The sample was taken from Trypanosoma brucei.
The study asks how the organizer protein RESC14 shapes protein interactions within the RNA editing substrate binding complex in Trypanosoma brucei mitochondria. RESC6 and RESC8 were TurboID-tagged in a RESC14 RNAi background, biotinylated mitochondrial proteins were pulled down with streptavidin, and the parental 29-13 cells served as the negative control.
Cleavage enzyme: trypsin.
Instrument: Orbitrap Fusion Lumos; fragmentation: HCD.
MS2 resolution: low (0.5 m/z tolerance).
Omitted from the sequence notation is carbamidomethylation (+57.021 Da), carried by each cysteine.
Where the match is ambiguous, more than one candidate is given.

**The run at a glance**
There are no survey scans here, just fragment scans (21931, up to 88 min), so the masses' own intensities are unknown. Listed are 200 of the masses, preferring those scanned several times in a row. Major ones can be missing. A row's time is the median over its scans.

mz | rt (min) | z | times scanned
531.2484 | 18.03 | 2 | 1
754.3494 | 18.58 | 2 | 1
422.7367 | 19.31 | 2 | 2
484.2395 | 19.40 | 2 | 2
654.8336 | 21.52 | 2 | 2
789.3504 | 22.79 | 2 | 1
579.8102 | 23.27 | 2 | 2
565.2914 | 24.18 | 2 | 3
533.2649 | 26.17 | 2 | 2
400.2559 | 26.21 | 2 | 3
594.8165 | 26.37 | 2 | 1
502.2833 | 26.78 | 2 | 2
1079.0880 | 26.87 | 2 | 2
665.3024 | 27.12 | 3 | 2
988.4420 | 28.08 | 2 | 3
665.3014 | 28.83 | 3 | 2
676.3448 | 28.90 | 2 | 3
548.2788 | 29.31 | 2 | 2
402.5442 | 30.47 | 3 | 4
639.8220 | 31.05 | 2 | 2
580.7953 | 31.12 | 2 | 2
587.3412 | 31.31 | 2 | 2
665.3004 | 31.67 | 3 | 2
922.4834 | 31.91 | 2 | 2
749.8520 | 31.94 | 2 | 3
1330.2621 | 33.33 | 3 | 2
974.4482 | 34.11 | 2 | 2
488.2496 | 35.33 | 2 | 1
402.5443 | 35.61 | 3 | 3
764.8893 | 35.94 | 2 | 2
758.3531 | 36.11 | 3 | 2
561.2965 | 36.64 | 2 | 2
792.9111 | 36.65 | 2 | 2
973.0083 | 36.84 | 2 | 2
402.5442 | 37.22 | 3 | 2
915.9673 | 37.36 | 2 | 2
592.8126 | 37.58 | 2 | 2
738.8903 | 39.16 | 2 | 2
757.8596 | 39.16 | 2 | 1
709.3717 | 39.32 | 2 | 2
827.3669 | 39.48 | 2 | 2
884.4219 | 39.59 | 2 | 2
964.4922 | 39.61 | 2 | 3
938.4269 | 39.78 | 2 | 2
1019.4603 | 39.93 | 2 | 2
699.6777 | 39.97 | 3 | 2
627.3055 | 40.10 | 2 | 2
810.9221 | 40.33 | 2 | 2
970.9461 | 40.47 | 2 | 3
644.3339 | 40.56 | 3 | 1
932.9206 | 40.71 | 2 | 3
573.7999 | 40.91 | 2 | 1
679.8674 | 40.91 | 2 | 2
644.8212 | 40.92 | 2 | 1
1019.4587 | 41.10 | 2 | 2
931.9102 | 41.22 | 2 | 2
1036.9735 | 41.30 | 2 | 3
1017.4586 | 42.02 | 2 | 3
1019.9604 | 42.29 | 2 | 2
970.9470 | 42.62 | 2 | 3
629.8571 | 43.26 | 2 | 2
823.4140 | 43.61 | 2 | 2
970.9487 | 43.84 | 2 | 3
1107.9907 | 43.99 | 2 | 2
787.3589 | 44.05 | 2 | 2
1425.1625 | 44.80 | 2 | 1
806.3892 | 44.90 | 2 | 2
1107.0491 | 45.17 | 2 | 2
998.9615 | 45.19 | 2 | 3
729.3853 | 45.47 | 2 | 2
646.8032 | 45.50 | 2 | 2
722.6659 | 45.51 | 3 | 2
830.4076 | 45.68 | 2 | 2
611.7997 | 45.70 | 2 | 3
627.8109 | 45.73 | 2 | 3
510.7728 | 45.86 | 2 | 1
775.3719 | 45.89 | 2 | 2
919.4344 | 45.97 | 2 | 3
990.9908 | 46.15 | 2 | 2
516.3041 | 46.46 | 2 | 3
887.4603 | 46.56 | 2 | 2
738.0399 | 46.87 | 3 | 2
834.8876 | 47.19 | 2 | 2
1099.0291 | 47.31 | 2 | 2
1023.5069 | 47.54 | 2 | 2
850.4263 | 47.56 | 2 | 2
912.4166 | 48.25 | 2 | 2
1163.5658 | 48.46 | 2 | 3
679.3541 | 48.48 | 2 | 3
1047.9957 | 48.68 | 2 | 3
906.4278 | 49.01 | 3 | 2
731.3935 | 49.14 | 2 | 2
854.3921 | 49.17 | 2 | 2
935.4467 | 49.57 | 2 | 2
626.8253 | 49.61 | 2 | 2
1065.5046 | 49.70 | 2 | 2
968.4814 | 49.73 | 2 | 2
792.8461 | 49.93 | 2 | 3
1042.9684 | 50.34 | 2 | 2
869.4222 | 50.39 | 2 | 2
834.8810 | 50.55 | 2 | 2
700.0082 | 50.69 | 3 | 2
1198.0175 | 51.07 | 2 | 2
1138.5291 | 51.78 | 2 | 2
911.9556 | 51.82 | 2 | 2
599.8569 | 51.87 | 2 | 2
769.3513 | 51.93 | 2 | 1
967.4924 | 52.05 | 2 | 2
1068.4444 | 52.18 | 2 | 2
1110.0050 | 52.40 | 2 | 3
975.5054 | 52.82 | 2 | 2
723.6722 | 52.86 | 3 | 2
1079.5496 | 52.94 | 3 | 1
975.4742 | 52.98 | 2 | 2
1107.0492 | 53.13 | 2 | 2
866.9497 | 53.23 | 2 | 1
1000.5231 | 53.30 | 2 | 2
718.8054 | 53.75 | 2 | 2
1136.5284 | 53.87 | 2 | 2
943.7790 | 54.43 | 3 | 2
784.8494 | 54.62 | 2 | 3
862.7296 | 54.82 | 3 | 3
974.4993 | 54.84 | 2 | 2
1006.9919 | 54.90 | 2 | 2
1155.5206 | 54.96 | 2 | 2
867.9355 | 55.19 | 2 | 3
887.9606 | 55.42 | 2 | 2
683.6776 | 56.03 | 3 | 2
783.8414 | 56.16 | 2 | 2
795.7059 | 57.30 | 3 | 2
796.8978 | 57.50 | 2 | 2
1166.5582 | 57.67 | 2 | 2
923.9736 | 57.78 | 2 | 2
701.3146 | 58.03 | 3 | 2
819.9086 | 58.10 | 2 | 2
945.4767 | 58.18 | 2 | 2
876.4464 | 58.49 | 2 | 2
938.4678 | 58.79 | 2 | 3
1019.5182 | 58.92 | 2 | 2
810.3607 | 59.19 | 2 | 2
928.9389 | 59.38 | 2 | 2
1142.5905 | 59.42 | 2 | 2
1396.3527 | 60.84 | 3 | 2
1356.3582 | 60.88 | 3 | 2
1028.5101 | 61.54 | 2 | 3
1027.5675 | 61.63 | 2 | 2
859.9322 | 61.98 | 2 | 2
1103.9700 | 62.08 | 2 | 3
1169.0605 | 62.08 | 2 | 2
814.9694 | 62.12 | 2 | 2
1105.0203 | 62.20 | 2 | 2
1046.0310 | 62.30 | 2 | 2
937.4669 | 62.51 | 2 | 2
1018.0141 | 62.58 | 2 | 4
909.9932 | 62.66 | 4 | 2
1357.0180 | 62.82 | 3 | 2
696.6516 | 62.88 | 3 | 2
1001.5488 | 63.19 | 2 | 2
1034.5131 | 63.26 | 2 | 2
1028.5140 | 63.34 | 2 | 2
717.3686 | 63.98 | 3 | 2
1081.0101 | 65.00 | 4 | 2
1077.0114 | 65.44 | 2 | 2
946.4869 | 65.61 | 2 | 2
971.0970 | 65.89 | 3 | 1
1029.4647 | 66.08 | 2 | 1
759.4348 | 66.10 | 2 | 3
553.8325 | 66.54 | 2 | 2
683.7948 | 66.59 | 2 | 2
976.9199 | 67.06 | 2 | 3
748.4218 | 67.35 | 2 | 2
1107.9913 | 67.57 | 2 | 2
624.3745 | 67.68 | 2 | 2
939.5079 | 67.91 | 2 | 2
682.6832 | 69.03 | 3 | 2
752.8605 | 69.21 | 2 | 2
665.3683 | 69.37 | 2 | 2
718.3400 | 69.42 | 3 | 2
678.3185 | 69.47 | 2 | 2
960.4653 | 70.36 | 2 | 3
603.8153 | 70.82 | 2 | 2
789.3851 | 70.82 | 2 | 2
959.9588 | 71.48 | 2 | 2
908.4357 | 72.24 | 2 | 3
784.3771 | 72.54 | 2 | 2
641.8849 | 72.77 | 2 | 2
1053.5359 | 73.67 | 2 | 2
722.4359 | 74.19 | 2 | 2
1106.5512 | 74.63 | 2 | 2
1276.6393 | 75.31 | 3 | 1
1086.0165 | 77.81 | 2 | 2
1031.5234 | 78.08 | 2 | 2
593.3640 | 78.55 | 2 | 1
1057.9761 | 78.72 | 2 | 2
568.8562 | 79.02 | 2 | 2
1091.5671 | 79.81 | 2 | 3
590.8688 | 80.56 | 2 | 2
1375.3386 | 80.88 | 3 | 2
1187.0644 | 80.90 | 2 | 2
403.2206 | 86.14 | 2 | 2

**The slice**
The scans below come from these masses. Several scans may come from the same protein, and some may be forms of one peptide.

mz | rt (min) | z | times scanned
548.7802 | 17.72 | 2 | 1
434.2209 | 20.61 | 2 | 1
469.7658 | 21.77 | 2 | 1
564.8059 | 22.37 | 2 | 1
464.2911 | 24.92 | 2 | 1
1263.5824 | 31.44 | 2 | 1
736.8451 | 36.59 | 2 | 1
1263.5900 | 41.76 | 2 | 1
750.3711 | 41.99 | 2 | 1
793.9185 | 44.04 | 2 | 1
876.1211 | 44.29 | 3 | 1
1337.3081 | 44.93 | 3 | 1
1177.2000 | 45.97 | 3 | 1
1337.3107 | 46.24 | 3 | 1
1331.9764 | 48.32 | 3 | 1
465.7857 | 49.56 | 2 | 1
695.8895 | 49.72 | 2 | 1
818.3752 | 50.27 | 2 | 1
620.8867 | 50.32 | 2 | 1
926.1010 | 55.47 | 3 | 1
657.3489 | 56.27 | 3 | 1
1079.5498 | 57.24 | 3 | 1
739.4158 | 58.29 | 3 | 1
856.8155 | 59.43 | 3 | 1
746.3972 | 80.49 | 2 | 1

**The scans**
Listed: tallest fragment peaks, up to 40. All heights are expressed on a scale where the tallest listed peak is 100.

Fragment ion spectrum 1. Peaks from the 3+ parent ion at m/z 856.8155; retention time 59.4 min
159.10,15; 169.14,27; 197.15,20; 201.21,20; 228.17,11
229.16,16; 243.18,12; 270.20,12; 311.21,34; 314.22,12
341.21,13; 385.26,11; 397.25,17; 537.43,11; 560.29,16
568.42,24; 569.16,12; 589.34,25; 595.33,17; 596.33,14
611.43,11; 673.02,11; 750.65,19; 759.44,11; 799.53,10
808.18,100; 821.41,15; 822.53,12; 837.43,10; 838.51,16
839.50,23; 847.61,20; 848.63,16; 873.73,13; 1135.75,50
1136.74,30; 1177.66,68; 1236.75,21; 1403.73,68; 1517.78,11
Peak assignments:
159.10,y3 2+
201.21,a2 or y2-NH3
229.16,b2
314.22,a3
568.42,y11 2+
595.33,b6-H2O
873.73,y17 2+
1135.75,y11
1136.74,y11 M+1
1236.75,y12
ID: EVLEAAPLPAVEITPPTVVHTSVAK
Estimated confidence: 60%
Other candidates: something else (prob. 40%)
Source protein: CH-like domain-containing protein (Tb08.29H22.870, Q57VY9), if the peptide is right

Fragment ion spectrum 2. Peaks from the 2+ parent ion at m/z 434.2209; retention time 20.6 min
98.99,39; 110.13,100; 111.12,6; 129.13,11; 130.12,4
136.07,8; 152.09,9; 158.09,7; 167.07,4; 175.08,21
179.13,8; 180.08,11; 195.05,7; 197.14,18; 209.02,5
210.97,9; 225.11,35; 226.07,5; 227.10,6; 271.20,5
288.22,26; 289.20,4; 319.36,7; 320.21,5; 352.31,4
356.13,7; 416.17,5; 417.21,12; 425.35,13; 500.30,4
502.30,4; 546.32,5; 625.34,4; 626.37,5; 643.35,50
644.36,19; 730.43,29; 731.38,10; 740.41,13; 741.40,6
Peak assignments:
158.09,y1-NH3
175.08,y1
197.14,a2
225.11,b2
271.20,y2-NH3
288.22,y2
417.21,y3
425.35,precursor-H2O 2+
546.32,y4
625.34,y5-H2O
626.37,y5-NH3
643.35,y5
644.36,y5 M+1
730.43,y6
731.38,y6 M+1
ID: HSPEELR
Estimated confidence: 99%
Other candidates: none found
Source protein: Uncharacterized protein (Tb07.27E10.630, Q57ZF7)

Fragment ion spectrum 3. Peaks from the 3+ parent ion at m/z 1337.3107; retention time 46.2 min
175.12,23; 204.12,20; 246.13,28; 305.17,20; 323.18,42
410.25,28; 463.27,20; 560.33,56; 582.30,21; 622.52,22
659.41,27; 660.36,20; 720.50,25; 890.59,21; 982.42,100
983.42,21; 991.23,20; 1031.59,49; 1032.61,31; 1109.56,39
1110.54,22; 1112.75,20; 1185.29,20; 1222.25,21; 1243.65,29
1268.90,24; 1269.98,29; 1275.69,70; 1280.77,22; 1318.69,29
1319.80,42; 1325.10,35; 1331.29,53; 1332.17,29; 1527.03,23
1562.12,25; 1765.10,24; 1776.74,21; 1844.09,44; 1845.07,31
Peak assignments:
305.17,b3-H2O
323.18,b3
410.25,b4
463.27,b5-H2O
582.30,b6
1275.69,y23 2+
1331.29,precursor-H2O 3+
1765.10,y32 2+
1844.09,y34 2+
ID: NAHSATTWSGQYVGGAEARINTQWLLTSGTTEANAW[Dioxidation]K
Estimated confidence: 15%
Other candidates: NAHSATTWSGQYVGGAEARINTQW[Dioxidation]LLTSGTTEANAWK (prob. 10%); NAHSATTW[Dioxidation]SGQYVGGAEARINTQWLLTSGTTEANAWK (prob. 5%); something else (prob. 70%)
Source protein: Streptavidin (P22629, Streptomyces avidinii), a common contaminant, if the peptide is right

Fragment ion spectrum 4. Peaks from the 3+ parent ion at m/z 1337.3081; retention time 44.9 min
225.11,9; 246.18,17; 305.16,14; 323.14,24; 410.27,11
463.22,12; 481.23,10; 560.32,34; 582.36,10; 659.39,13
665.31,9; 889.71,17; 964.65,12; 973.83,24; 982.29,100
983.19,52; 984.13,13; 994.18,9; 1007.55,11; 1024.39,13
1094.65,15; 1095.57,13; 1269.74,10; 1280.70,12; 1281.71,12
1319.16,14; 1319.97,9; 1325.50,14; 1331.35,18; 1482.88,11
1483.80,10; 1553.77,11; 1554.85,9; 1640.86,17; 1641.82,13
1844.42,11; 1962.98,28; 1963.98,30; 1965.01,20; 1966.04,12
Peak assignments: nothing assigned
ID: unassigned

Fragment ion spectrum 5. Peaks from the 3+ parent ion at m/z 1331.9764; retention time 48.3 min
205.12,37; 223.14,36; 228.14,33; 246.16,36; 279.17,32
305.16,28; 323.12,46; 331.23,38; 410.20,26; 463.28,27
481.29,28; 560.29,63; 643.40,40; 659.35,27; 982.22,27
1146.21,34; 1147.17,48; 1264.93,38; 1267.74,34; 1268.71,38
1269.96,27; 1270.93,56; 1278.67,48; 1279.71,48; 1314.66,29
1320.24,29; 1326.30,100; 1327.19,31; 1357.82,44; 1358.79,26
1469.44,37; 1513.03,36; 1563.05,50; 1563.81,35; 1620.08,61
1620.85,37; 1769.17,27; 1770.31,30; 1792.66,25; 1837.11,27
Peak assignments:
305.16,b3-H2O
323.12,b3
410.20,b4
463.28,b5-H2O
481.29,b5
1267.74,y23 2+
1278.67,y12
1279.71,y12 M+1
1326.30,precursor-H2O 3+
1563.05,y29 2+
1792.66,y33 2+
ID: NAHSATTWSGQYVGGAEARINTQW[Oxidation]LLTSGTTEANAWK
Estimated confidence: 25%
Other candidates: something else (prob. 75%)
Source protein: Streptavidin (P22629, Streptomyces avidinii), a common contaminant, if the peptide is right

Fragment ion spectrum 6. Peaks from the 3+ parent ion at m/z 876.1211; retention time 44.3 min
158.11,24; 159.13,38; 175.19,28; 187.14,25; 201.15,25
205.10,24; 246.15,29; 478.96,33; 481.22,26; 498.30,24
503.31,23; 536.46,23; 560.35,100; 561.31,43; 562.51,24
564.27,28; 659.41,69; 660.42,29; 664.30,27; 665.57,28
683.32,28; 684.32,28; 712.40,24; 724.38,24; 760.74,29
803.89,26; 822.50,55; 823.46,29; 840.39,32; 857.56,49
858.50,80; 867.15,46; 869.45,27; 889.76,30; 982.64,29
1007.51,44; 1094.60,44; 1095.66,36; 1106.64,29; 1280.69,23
Peak assignments:
481.22,b5
724.38,y6
760.74,y14 2+
1106.64,b12
ID: GHGTQIGGLGDIPLDVEGGKPTQHNK via the M+1 peak
Estimated confidence: 35%
Other candidates: VSAIATPGFATCKILSSVSSSGNDKK via the M+1 peak (prob. 5%); something else (prob. 60%)
Source protein: Uncharacterized protein (Tb07.5F10.850, Q57UM2), if the peptide is right

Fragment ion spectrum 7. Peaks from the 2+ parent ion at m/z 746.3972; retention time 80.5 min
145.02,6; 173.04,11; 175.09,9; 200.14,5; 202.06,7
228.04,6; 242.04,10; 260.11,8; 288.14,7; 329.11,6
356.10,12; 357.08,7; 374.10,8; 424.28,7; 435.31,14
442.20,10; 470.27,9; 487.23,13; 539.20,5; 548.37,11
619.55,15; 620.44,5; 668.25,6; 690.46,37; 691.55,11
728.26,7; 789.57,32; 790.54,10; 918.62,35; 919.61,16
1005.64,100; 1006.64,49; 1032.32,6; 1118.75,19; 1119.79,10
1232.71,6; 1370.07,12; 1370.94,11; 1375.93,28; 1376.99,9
Peak assignments:
145.02,a2
173.04,b2
175.09,y1
242.04,b3-H2O
260.11,b3
288.14,y2
356.10,b4-H2O
374.10,b4
435.31,y3
470.27,b5-NH3
487.23,b5
548.37,y4
619.55,y5
620.44,y5 M+1
690.46,y6
691.55,y6 M+1
789.57,y7
790.54,y7 M+1
918.62,y8
919.61,y8 M+1
1005.64,y9
1006.64,y9 M+1
1118.75,y10
1119.79,y10 M+1
1232.71,y11
ID: DGSNLSEVAALFLR
Estimated confidence: 99%
Other candidates: none found
Source protein: CH-like domain-containing protein (Tb08.29H22.870, Q57VY9)

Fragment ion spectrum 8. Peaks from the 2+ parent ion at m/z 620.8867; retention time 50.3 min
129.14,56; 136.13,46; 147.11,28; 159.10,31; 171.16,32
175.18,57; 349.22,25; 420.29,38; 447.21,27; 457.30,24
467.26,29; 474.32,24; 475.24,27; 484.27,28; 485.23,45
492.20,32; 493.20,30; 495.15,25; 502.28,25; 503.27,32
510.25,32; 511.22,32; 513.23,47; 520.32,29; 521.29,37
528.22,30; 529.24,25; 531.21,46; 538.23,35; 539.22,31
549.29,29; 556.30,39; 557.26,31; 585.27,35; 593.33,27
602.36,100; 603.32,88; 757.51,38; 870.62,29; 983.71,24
Peak assignments:
175.18,y1
467.26,b4-NH3
484.27,b4
492.20,y9 2+
502.28,y4
556.30,y10 2+ or y5-NH3
757.51,y7
870.62,y8
983.71,y9
ID: EKLLALAEVVR
Estimated confidence: 98%
Other candidates: none found
Source protein: Uncharacterized protein (Tb07.27E10.630, Q57ZF7)

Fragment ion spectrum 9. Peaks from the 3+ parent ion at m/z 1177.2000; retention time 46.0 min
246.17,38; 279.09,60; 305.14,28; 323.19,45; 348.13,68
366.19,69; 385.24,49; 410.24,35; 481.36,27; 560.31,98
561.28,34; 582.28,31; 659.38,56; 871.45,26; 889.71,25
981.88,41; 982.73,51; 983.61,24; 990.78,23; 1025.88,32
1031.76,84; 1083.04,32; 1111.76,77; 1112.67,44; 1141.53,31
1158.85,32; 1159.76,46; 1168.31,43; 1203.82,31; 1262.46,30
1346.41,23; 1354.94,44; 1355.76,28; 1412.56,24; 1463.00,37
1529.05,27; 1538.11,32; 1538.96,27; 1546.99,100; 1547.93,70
Peak assignments: nothing assigned
ID: unassigned

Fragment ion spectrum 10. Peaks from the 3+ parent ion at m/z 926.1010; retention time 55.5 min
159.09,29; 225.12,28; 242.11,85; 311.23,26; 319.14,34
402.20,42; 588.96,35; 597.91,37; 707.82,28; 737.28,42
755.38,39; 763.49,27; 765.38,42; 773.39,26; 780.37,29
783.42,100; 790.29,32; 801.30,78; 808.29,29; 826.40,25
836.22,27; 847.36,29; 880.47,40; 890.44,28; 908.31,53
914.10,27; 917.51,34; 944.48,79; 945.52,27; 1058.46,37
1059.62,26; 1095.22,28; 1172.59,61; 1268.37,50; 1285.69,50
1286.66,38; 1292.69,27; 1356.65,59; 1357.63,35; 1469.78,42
Peak assignments:
159.09,imm(W)
225.12,b2-NH3
242.11,b2
402.20,b3
597.91,b10 2+
847.36,y6
944.48,y7
945.52,y7 M+1
1058.46,y8
1059.62,y8 M+1
1095.22,y19 2+
1172.59,y9
1268.37,y21 2+
1285.69,y10
1286.66,y10 M+1
1356.65,y11
1357.63,y11 M+1
1469.78,y12
ID: LQCWGNASNYLLALNNPCM[Oxidation]QHQK
Estimated confidence: 99%
Other candidates: none found
Source protein: Uncharacterized protein (Tb07.27E10.630, Q57ZF7)

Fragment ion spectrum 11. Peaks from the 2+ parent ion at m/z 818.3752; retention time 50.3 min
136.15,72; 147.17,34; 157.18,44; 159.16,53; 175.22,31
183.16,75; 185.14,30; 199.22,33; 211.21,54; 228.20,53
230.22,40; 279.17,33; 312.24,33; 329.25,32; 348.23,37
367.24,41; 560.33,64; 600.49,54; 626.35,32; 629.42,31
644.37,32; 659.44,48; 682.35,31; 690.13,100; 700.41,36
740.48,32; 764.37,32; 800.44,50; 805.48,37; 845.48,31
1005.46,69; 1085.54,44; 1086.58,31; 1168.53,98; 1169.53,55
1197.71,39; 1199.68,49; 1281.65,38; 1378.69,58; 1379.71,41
Peak assignments:
136.15,imm(Y)
147.17,y1
157.18,b2
230.22,a3
367.24,y3
629.42,y5
690.13,y11 2+
740.48,y12 2+
845.48,y7
1005.46,y8
1168.53,y9
1169.53,y9 M+1
1281.65,y10
1378.69,y11
1379.71,y11 M+1
ID: GVTPLYCTDFDGYK
Estimated confidence: 99%
Other candidates: none found
Source protein: Uncharacterized protein (Tb10.70.1460, Q38B50)

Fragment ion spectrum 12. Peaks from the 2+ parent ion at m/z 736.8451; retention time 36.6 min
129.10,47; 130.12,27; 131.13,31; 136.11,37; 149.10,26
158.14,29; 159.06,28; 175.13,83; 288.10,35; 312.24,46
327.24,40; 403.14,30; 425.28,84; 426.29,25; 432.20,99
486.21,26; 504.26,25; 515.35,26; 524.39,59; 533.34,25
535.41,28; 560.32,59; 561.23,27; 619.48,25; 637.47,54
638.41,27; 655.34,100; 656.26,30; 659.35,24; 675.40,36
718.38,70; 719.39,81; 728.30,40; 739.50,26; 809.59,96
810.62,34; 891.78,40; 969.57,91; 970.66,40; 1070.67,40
Peak assignments:
158.14,y1-NH3
175.13,y1
288.10,b3
312.24,y2
403.14,b4
425.28,y3
426.29,y3 M+1
486.21,b5-H2O
504.26,b5
524.39,y4
619.48,y5-H2O
637.47,y5
638.41,y5 M+1
809.59,y7
810.62,y7 M+1
969.57,y8
970.66,y8 M+1
1070.67,y9
ID: DGDDTCATLVLHR
Estimated confidence: 99%
Other candidates: none found
Source protein: Uncharacterized protein (Tb07.27E10.630, Q57ZF7)

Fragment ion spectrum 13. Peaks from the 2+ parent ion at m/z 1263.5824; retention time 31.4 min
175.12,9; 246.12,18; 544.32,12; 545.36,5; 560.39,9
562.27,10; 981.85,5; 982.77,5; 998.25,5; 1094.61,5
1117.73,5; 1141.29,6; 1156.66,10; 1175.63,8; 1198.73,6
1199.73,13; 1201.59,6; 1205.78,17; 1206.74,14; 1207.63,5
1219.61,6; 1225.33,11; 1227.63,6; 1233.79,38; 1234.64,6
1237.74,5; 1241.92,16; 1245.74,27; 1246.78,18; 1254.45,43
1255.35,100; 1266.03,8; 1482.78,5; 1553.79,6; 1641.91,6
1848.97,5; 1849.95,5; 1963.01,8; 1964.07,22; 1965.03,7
Peak assignments: nothing assigned
ID: no peptide assigned

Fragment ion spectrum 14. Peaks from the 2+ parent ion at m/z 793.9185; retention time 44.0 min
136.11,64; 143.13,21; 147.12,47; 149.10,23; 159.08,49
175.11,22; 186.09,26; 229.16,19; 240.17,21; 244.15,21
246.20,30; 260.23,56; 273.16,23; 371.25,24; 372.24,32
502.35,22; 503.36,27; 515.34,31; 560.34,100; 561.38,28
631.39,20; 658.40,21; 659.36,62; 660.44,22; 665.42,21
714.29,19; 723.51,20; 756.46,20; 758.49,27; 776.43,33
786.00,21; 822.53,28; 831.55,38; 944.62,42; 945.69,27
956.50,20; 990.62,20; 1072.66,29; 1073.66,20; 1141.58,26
Peak assignments:
143.13,b2
147.12,y1
244.15,a3
260.23,y2
371.25,y3-H2O
372.24,y3-NH3
502.35,y4
515.34,b5
631.39,y5
658.40,y11 2+
756.46,b7
758.49,y13 2+
831.55,y7
944.62,y8
945.69,y8 M+1
956.50,b9
1072.66,y9
1073.66,y9 M+1
ID: AAENEKLAEELELK
Estimated confidence: 99%
Other candidates: none found
Source protein: Flagellar attachment zone protein 1 (FAZ1, Q585H6)

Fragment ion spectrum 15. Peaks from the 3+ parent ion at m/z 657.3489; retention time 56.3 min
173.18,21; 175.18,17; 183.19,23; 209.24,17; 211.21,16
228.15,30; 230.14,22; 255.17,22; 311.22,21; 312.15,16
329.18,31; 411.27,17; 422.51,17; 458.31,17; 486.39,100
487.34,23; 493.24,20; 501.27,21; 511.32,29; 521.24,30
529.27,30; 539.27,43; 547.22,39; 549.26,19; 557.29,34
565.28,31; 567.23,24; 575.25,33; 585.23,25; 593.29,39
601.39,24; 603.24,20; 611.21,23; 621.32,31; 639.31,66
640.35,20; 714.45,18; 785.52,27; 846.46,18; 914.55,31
Peak assignments:
175.18,y1
486.39,y4
487.34,y4 M+1
529.27,b9 2+
593.29,b10 2+
601.39,y5
714.45,y6
785.52,y7
846.46,b7
914.55,y8
ID: IQM[Oxidation]KDDVPLEALDPLTR
Estimated confidence: 90%
Other candidates: none found
Source protein: Mitochondrial RNA binding complex 1 subunit (Tb04.1D20.380, Q57Y19)

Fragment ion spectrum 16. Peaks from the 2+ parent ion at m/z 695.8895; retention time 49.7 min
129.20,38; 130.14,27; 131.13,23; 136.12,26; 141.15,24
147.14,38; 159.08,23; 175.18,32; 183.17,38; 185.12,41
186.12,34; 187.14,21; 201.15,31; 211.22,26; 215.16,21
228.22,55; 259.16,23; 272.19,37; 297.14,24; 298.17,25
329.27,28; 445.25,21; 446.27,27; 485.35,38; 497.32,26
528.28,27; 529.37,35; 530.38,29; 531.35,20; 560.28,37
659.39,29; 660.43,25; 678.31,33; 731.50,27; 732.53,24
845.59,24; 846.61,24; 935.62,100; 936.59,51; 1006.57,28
Peak assignments:
175.18,y1
183.17,b2-H2O
201.15,b2
228.22,y2-H2O
272.19,b3
497.32,y5
560.28,y11 2+
935.62,y9
936.59,y9 M+1
1006.57,y10
ID: EAALAPVELPGPAR
Estimated confidence: 90%
Other candidates: none found
Source protein: Uncharacterized protein (Tb07.5F10.850, Q57UM2)

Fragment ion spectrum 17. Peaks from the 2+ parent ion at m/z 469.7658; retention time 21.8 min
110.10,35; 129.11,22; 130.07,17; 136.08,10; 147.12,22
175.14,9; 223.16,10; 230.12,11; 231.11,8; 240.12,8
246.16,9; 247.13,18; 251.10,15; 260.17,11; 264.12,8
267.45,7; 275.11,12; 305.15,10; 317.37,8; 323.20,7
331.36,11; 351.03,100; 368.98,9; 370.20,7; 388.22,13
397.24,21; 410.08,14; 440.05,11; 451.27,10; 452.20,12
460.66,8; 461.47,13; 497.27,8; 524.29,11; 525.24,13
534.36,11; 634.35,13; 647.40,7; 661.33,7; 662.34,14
Peak assignments:
110.10,imm(H)
129.11,y1-H2O
136.08,imm(Y)
147.12,y1
260.17,y2
264.12,a2
275.11,b2-NH3
388.22,b3-NH3
397.24,y3
460.66,precursor-H2O 2+
524.29,b4-H2O
525.24,b4-NH3
534.36,y4
647.40,y5
661.33,b5-H2O
662.34,b5-NH3
ID: QYLHHIK
Estimated confidence: 95%
Other candidates: none found
Source protein: fructose-bisphosphatase (Tb09.211.0540, Q38EA4)

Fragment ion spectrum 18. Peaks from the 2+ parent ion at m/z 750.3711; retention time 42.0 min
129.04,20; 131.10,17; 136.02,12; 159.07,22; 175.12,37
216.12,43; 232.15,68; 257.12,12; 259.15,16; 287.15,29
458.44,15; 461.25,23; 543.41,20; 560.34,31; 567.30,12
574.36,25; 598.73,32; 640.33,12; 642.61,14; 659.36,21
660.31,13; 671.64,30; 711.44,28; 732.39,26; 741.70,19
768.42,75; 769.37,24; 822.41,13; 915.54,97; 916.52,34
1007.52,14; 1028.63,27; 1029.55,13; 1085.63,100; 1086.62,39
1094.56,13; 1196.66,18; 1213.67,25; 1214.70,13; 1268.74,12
Peak assignments:
131.10,a2
159.07,b2
175.12,y1
216.12,b3
232.15,y2
259.15,a4
287.15,b4
458.44,y8 2+
461.25,y4
543.41,y10 2+
567.30,b7-H2O
574.36,y5
671.64,y13 2+
711.44,y6
732.39,b8
741.70,precursor-H2O 2+
768.42,y7
769.37,y7 M+1
915.54,y8
916.52,y8 M+1
1028.63,y9
1029.55,y9 M+1
1085.63,y10
1086.62,y10 M+1
1196.66,y11-NH3
1213.67,y11
1214.70,y11 M+1
1268.74,b13
ID: SAGAQGLFGHLNDGR
Estimated confidence: 99%
Other candidates: none found
Source protein: fructose-bisphosphatase (Tb09.211.0540, Q38EA4)

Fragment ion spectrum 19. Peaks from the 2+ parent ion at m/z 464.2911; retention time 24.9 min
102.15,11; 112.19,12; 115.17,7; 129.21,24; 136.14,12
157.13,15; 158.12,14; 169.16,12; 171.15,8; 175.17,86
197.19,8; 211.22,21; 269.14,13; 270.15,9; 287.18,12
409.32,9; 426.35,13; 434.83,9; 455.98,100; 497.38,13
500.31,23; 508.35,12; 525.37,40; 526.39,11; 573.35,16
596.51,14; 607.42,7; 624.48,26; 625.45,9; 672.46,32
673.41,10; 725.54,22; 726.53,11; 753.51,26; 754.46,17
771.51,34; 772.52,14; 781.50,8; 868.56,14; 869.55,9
Peak assignments:
129.21,a1
157.13,y1-H2O
175.17,y1
287.18,y2-NH3 or y5 2+
409.32,b4-NH3
426.35,b4
497.38,a5
508.35,b5-NH3
525.37,b5
526.39,b5 M+1
573.35,y5
596.51,a6
607.42,b6-NH3
624.48,b6
625.45,b6 M+1
672.46,y6
673.41,y6 M+1
725.54,a7
753.51,b7
771.51,y7
772.52,y7 M+1
ID: RVVAVVER
Estimated confidence: 99%
Other candidates: none found
Source protein: Uncharacterized protein (Tb07.27E10.630, Q57ZF7)

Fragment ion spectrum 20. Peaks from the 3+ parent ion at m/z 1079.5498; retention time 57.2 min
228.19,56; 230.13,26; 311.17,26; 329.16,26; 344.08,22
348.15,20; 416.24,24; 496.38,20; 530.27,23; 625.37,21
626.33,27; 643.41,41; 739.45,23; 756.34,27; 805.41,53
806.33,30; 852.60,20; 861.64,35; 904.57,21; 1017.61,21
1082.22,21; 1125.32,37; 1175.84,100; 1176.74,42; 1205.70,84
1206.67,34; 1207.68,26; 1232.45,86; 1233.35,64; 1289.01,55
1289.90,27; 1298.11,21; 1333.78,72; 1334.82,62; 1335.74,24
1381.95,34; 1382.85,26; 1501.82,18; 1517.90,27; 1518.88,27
Peak assignments:
228.19,b2
230.13,y2-H2O
311.17,b3-H2O
329.16,b3
496.38,y4
625.37,b5-H2O
626.33,b5-NH3
643.41,b5
739.45,b6-NH3
756.34,b6 or y21 3+
805.41,y7
806.33,y7 M+1
904.57,y8
1017.61,y9
1205.70,y11
1206.67,y11 M+1
1298.11,y24 2+
1333.78,y12
1334.82,y12 M+1
1517.90,y13-H2O
1518.88,y13-H2O M+1
ID: INTQWLLTSGTTEANAW[Oxidation]KSTLVGHDTFTK
Estimated confidence: 25%
Other candidates: something else (prob. 75%)
Source protein: Streptavidin (P22629, Streptomyces avidinii), a common contaminant, if the peptide is right

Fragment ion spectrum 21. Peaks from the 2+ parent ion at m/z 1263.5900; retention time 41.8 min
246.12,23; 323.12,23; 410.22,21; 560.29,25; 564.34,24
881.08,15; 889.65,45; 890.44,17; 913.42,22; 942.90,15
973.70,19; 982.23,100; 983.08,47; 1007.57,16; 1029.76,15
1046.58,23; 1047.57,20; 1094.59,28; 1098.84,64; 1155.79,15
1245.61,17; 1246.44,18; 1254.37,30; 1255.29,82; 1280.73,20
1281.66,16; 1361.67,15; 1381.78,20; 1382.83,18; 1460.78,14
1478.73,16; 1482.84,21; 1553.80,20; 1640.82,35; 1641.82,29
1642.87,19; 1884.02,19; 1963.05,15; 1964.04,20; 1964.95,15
Peak assignments: nothing assigned
ID: no reliable match

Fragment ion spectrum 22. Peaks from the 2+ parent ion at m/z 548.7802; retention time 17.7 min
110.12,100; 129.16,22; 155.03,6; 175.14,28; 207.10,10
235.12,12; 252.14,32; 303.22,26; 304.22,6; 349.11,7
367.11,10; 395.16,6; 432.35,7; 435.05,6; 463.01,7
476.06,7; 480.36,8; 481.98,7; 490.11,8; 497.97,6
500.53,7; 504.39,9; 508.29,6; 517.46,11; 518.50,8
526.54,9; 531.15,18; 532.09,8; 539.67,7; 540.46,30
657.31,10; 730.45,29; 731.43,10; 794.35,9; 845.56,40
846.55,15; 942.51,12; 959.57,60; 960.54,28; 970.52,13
Peak assignments:
175.14,y1
235.12,b2-NH3
252.14,b2
303.22,y2
349.11,b3-H2O
367.11,b3
432.35,y3
480.36,y9 2+
730.45,y7
731.43,y7 M+1
794.35,b8
845.56,y8
846.55,y8 M+1
942.51,y9-NH3
959.57,y9
960.54,y9 M+1
ID: HNDGGALEKR
Estimated confidence: 99%
Other candidates: none found
Source protein: Mitochondrial RNA binding complex 1 subunit (Tb04.1D20.380, Q57Y19)

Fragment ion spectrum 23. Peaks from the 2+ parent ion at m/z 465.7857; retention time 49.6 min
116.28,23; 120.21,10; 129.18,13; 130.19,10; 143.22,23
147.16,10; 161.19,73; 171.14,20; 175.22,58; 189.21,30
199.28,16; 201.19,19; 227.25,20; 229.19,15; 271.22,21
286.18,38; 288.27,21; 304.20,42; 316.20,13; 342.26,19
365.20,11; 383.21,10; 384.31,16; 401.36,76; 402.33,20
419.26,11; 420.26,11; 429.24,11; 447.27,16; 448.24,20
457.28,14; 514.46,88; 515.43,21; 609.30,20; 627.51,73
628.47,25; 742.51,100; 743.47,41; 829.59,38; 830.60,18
Peak assignments:
161.19,a2
171.14,b2-H2O
175.22,y1
189.21,b2
271.22,y2-NH3
286.18,b3-H2O
288.27,y2
304.20,b3
384.31,y3-NH3
401.36,y3
402.33,y3 M+1
514.46,y4
515.43,y4 M+1
627.51,y5
628.47,y5 M+1
742.51,y6
743.47,y6 M+1
829.59,y7
830.60,y7 M+1
ID: TSDLIILR
Estimated confidence: 99%
Other candidates: none found
Source protein: Mitochondrial RNA binding complex 1 subunit (Tb04.1D20.380, Q57Y19)

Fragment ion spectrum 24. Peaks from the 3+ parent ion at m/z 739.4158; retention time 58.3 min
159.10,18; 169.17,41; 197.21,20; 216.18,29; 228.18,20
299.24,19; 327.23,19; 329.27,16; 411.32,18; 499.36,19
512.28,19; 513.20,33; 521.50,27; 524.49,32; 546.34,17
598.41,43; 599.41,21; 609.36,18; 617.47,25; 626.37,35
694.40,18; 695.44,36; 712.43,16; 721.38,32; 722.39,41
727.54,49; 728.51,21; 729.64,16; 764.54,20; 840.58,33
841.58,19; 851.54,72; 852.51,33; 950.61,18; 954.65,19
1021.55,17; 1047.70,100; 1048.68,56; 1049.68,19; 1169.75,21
Peak assignments:
169.17,b2-NH3
299.24,b3
499.36,b5
521.50,b10 2+
524.49,y10 2+
546.34,y5
598.41,b6
617.47,y6
727.54,b7
728.51,b7 M+1
764.54,y7
840.58,b8
841.58,b8 M+1
851.54,y8
852.51,y8 M+1
950.61,y9
954.65,b9
1047.70,y10
1048.68,y10 M+1
1169.75,b11
ID: KGLSIVELNSQPVSFANLTAK
Estimated confidence: 99%
Other candidates: none found
Source protein: Uncharacterized protein (Tb07.27E10.630, Q57ZF7)

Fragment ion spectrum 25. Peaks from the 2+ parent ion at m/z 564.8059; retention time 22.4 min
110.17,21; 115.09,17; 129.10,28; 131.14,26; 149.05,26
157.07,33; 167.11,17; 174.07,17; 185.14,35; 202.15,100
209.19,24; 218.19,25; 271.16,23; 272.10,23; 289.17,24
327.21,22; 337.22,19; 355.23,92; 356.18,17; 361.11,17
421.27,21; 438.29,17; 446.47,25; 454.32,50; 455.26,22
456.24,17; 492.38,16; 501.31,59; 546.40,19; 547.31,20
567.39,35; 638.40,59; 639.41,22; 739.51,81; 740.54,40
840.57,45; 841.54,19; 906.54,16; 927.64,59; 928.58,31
Peak assignments:
110.17,imm(H)
129.10,y1-H2O
174.07,a2
185.14,b2-NH3
202.15,b2
218.19,y2
271.16,b3-H2O
289.17,b3
337.22,y3-H2O
355.23,y3
356.18,y3 M+1
454.32,y4
567.39,y5
638.40,y6
639.41,y6 M+1
739.51,y7
740.54,y7 M+1
840.57,y8
841.54,y8 M+1
927.64,y9
928.58,y9 M+1
ID: SNSTTAIVHAK
Estimated confidence: 99%
Other candidates: none found
Source protein: Uncharacterized protein (Tb07.27E10.630, Q57ZF7)

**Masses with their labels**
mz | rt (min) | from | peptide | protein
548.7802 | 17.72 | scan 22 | HNDGGALEKR | Tb04.1D20.380
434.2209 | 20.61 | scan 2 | HSPEELR | Tb07.27E10.630
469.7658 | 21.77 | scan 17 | QYLHHIK | fructose-bisphosphatase (Q38EA4)
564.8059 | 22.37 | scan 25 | SNSTTAIVHAK | Tb07.27E10.630
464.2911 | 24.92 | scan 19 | RVVAVVER | Tb07.27E10.630
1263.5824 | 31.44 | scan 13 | unknown | -
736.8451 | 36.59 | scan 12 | DGDDTCATLVLHR | Tb07.27E10.630
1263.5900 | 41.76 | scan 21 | unknown | -
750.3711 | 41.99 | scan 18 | SAGAQGLFGHLNDGR | fructose-bisphosphatase (Q38EA4)
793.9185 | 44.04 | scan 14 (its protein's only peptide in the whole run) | AAENEKLAEELELK | FAZ1 (rests on one peptide)
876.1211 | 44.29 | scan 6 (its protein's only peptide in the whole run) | GHGTQIGGLGDIPLDVEGGKPTQHNK via the M+1 peak (only a guess) | Tb07.5F10.850, if the peptide is right (rests on one peptide)
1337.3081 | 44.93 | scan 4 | unknown | -
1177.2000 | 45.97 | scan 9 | unknown | -
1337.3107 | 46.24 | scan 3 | NAHSATTWSGQYVGGAEARINTQWLLTSGTTEANAW[Dioxidation]K (only a guess) | Streptavidin (P22629) of Streptomyces avidinii, a contaminant, if the peptide is right
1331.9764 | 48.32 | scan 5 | NAHSATTWSGQYVGGAEARINTQW[Oxidation]LLTSGTTEANAWK (only a guess) | Streptavidin (P22629) of Streptomyces avidinii, a contaminant, if the peptide is right
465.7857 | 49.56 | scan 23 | TSDLIILR | Tb04.1D20.380
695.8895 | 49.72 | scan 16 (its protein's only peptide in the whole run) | EAALAPVELPGPAR | Tb07.5F10.850 (rests on one peptide)
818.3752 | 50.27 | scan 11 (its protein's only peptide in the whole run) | GVTPLYCTDFDGYK | Uncharacterized protein (Q38B50) (rests on one peptide)
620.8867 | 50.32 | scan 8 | EKLLALAEVVR | Tb07.27E10.630
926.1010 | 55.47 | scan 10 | LQCWGNASNYLLALNNPCM[Oxidation]QHQK | Tb07.27E10.630
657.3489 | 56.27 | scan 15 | IQM[Oxidation]KDDVPLEALDPLTR | Tb04.1D20.380
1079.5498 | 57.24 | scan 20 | INTQWLLTSGTTEANAW[Oxidation]KSTLVGHDTFTK (only a guess) | Streptavidin (P22629) of Streptomyces avidinii, a contaminant, if the peptide is right
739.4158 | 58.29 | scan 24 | KGLSIVELNSQPVSFANLTAK | Tb07.27E10.630
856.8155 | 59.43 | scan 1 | EVLEAAPLPAVEITPPTVVHTSVAK (uncertain) | Tb08.29H22.870, if the peptide is right
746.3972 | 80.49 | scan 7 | DGSNLSEVAALFLR | Tb08.29H22.870

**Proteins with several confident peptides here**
- Scans 2, 8, 10, 12, 19, 24 and 25: 7 peptides of Uncharacterized protein (Tb07.27E10.630, Q57ZF7). These scans cover residues 20-42, 58-65, 82-92, 183-189, 314-334, 384-396 and 549-559 of its 746 residues.
- Scans 15, 22 and 23: 3 peptides of Mitochondrial RNA binding complex 1 subunit (Tb04.1D20.380, Q57Y19). These scans cover residues 131-140, 319-326 and 698-714 of its 934 residues.
- Scans 17 and 18: 2 peptides of fructose-bisphosphatase (Tb09.211.0540, Q38EA4). These scans cover residues 47-61 and 230-236 of its 350 residues.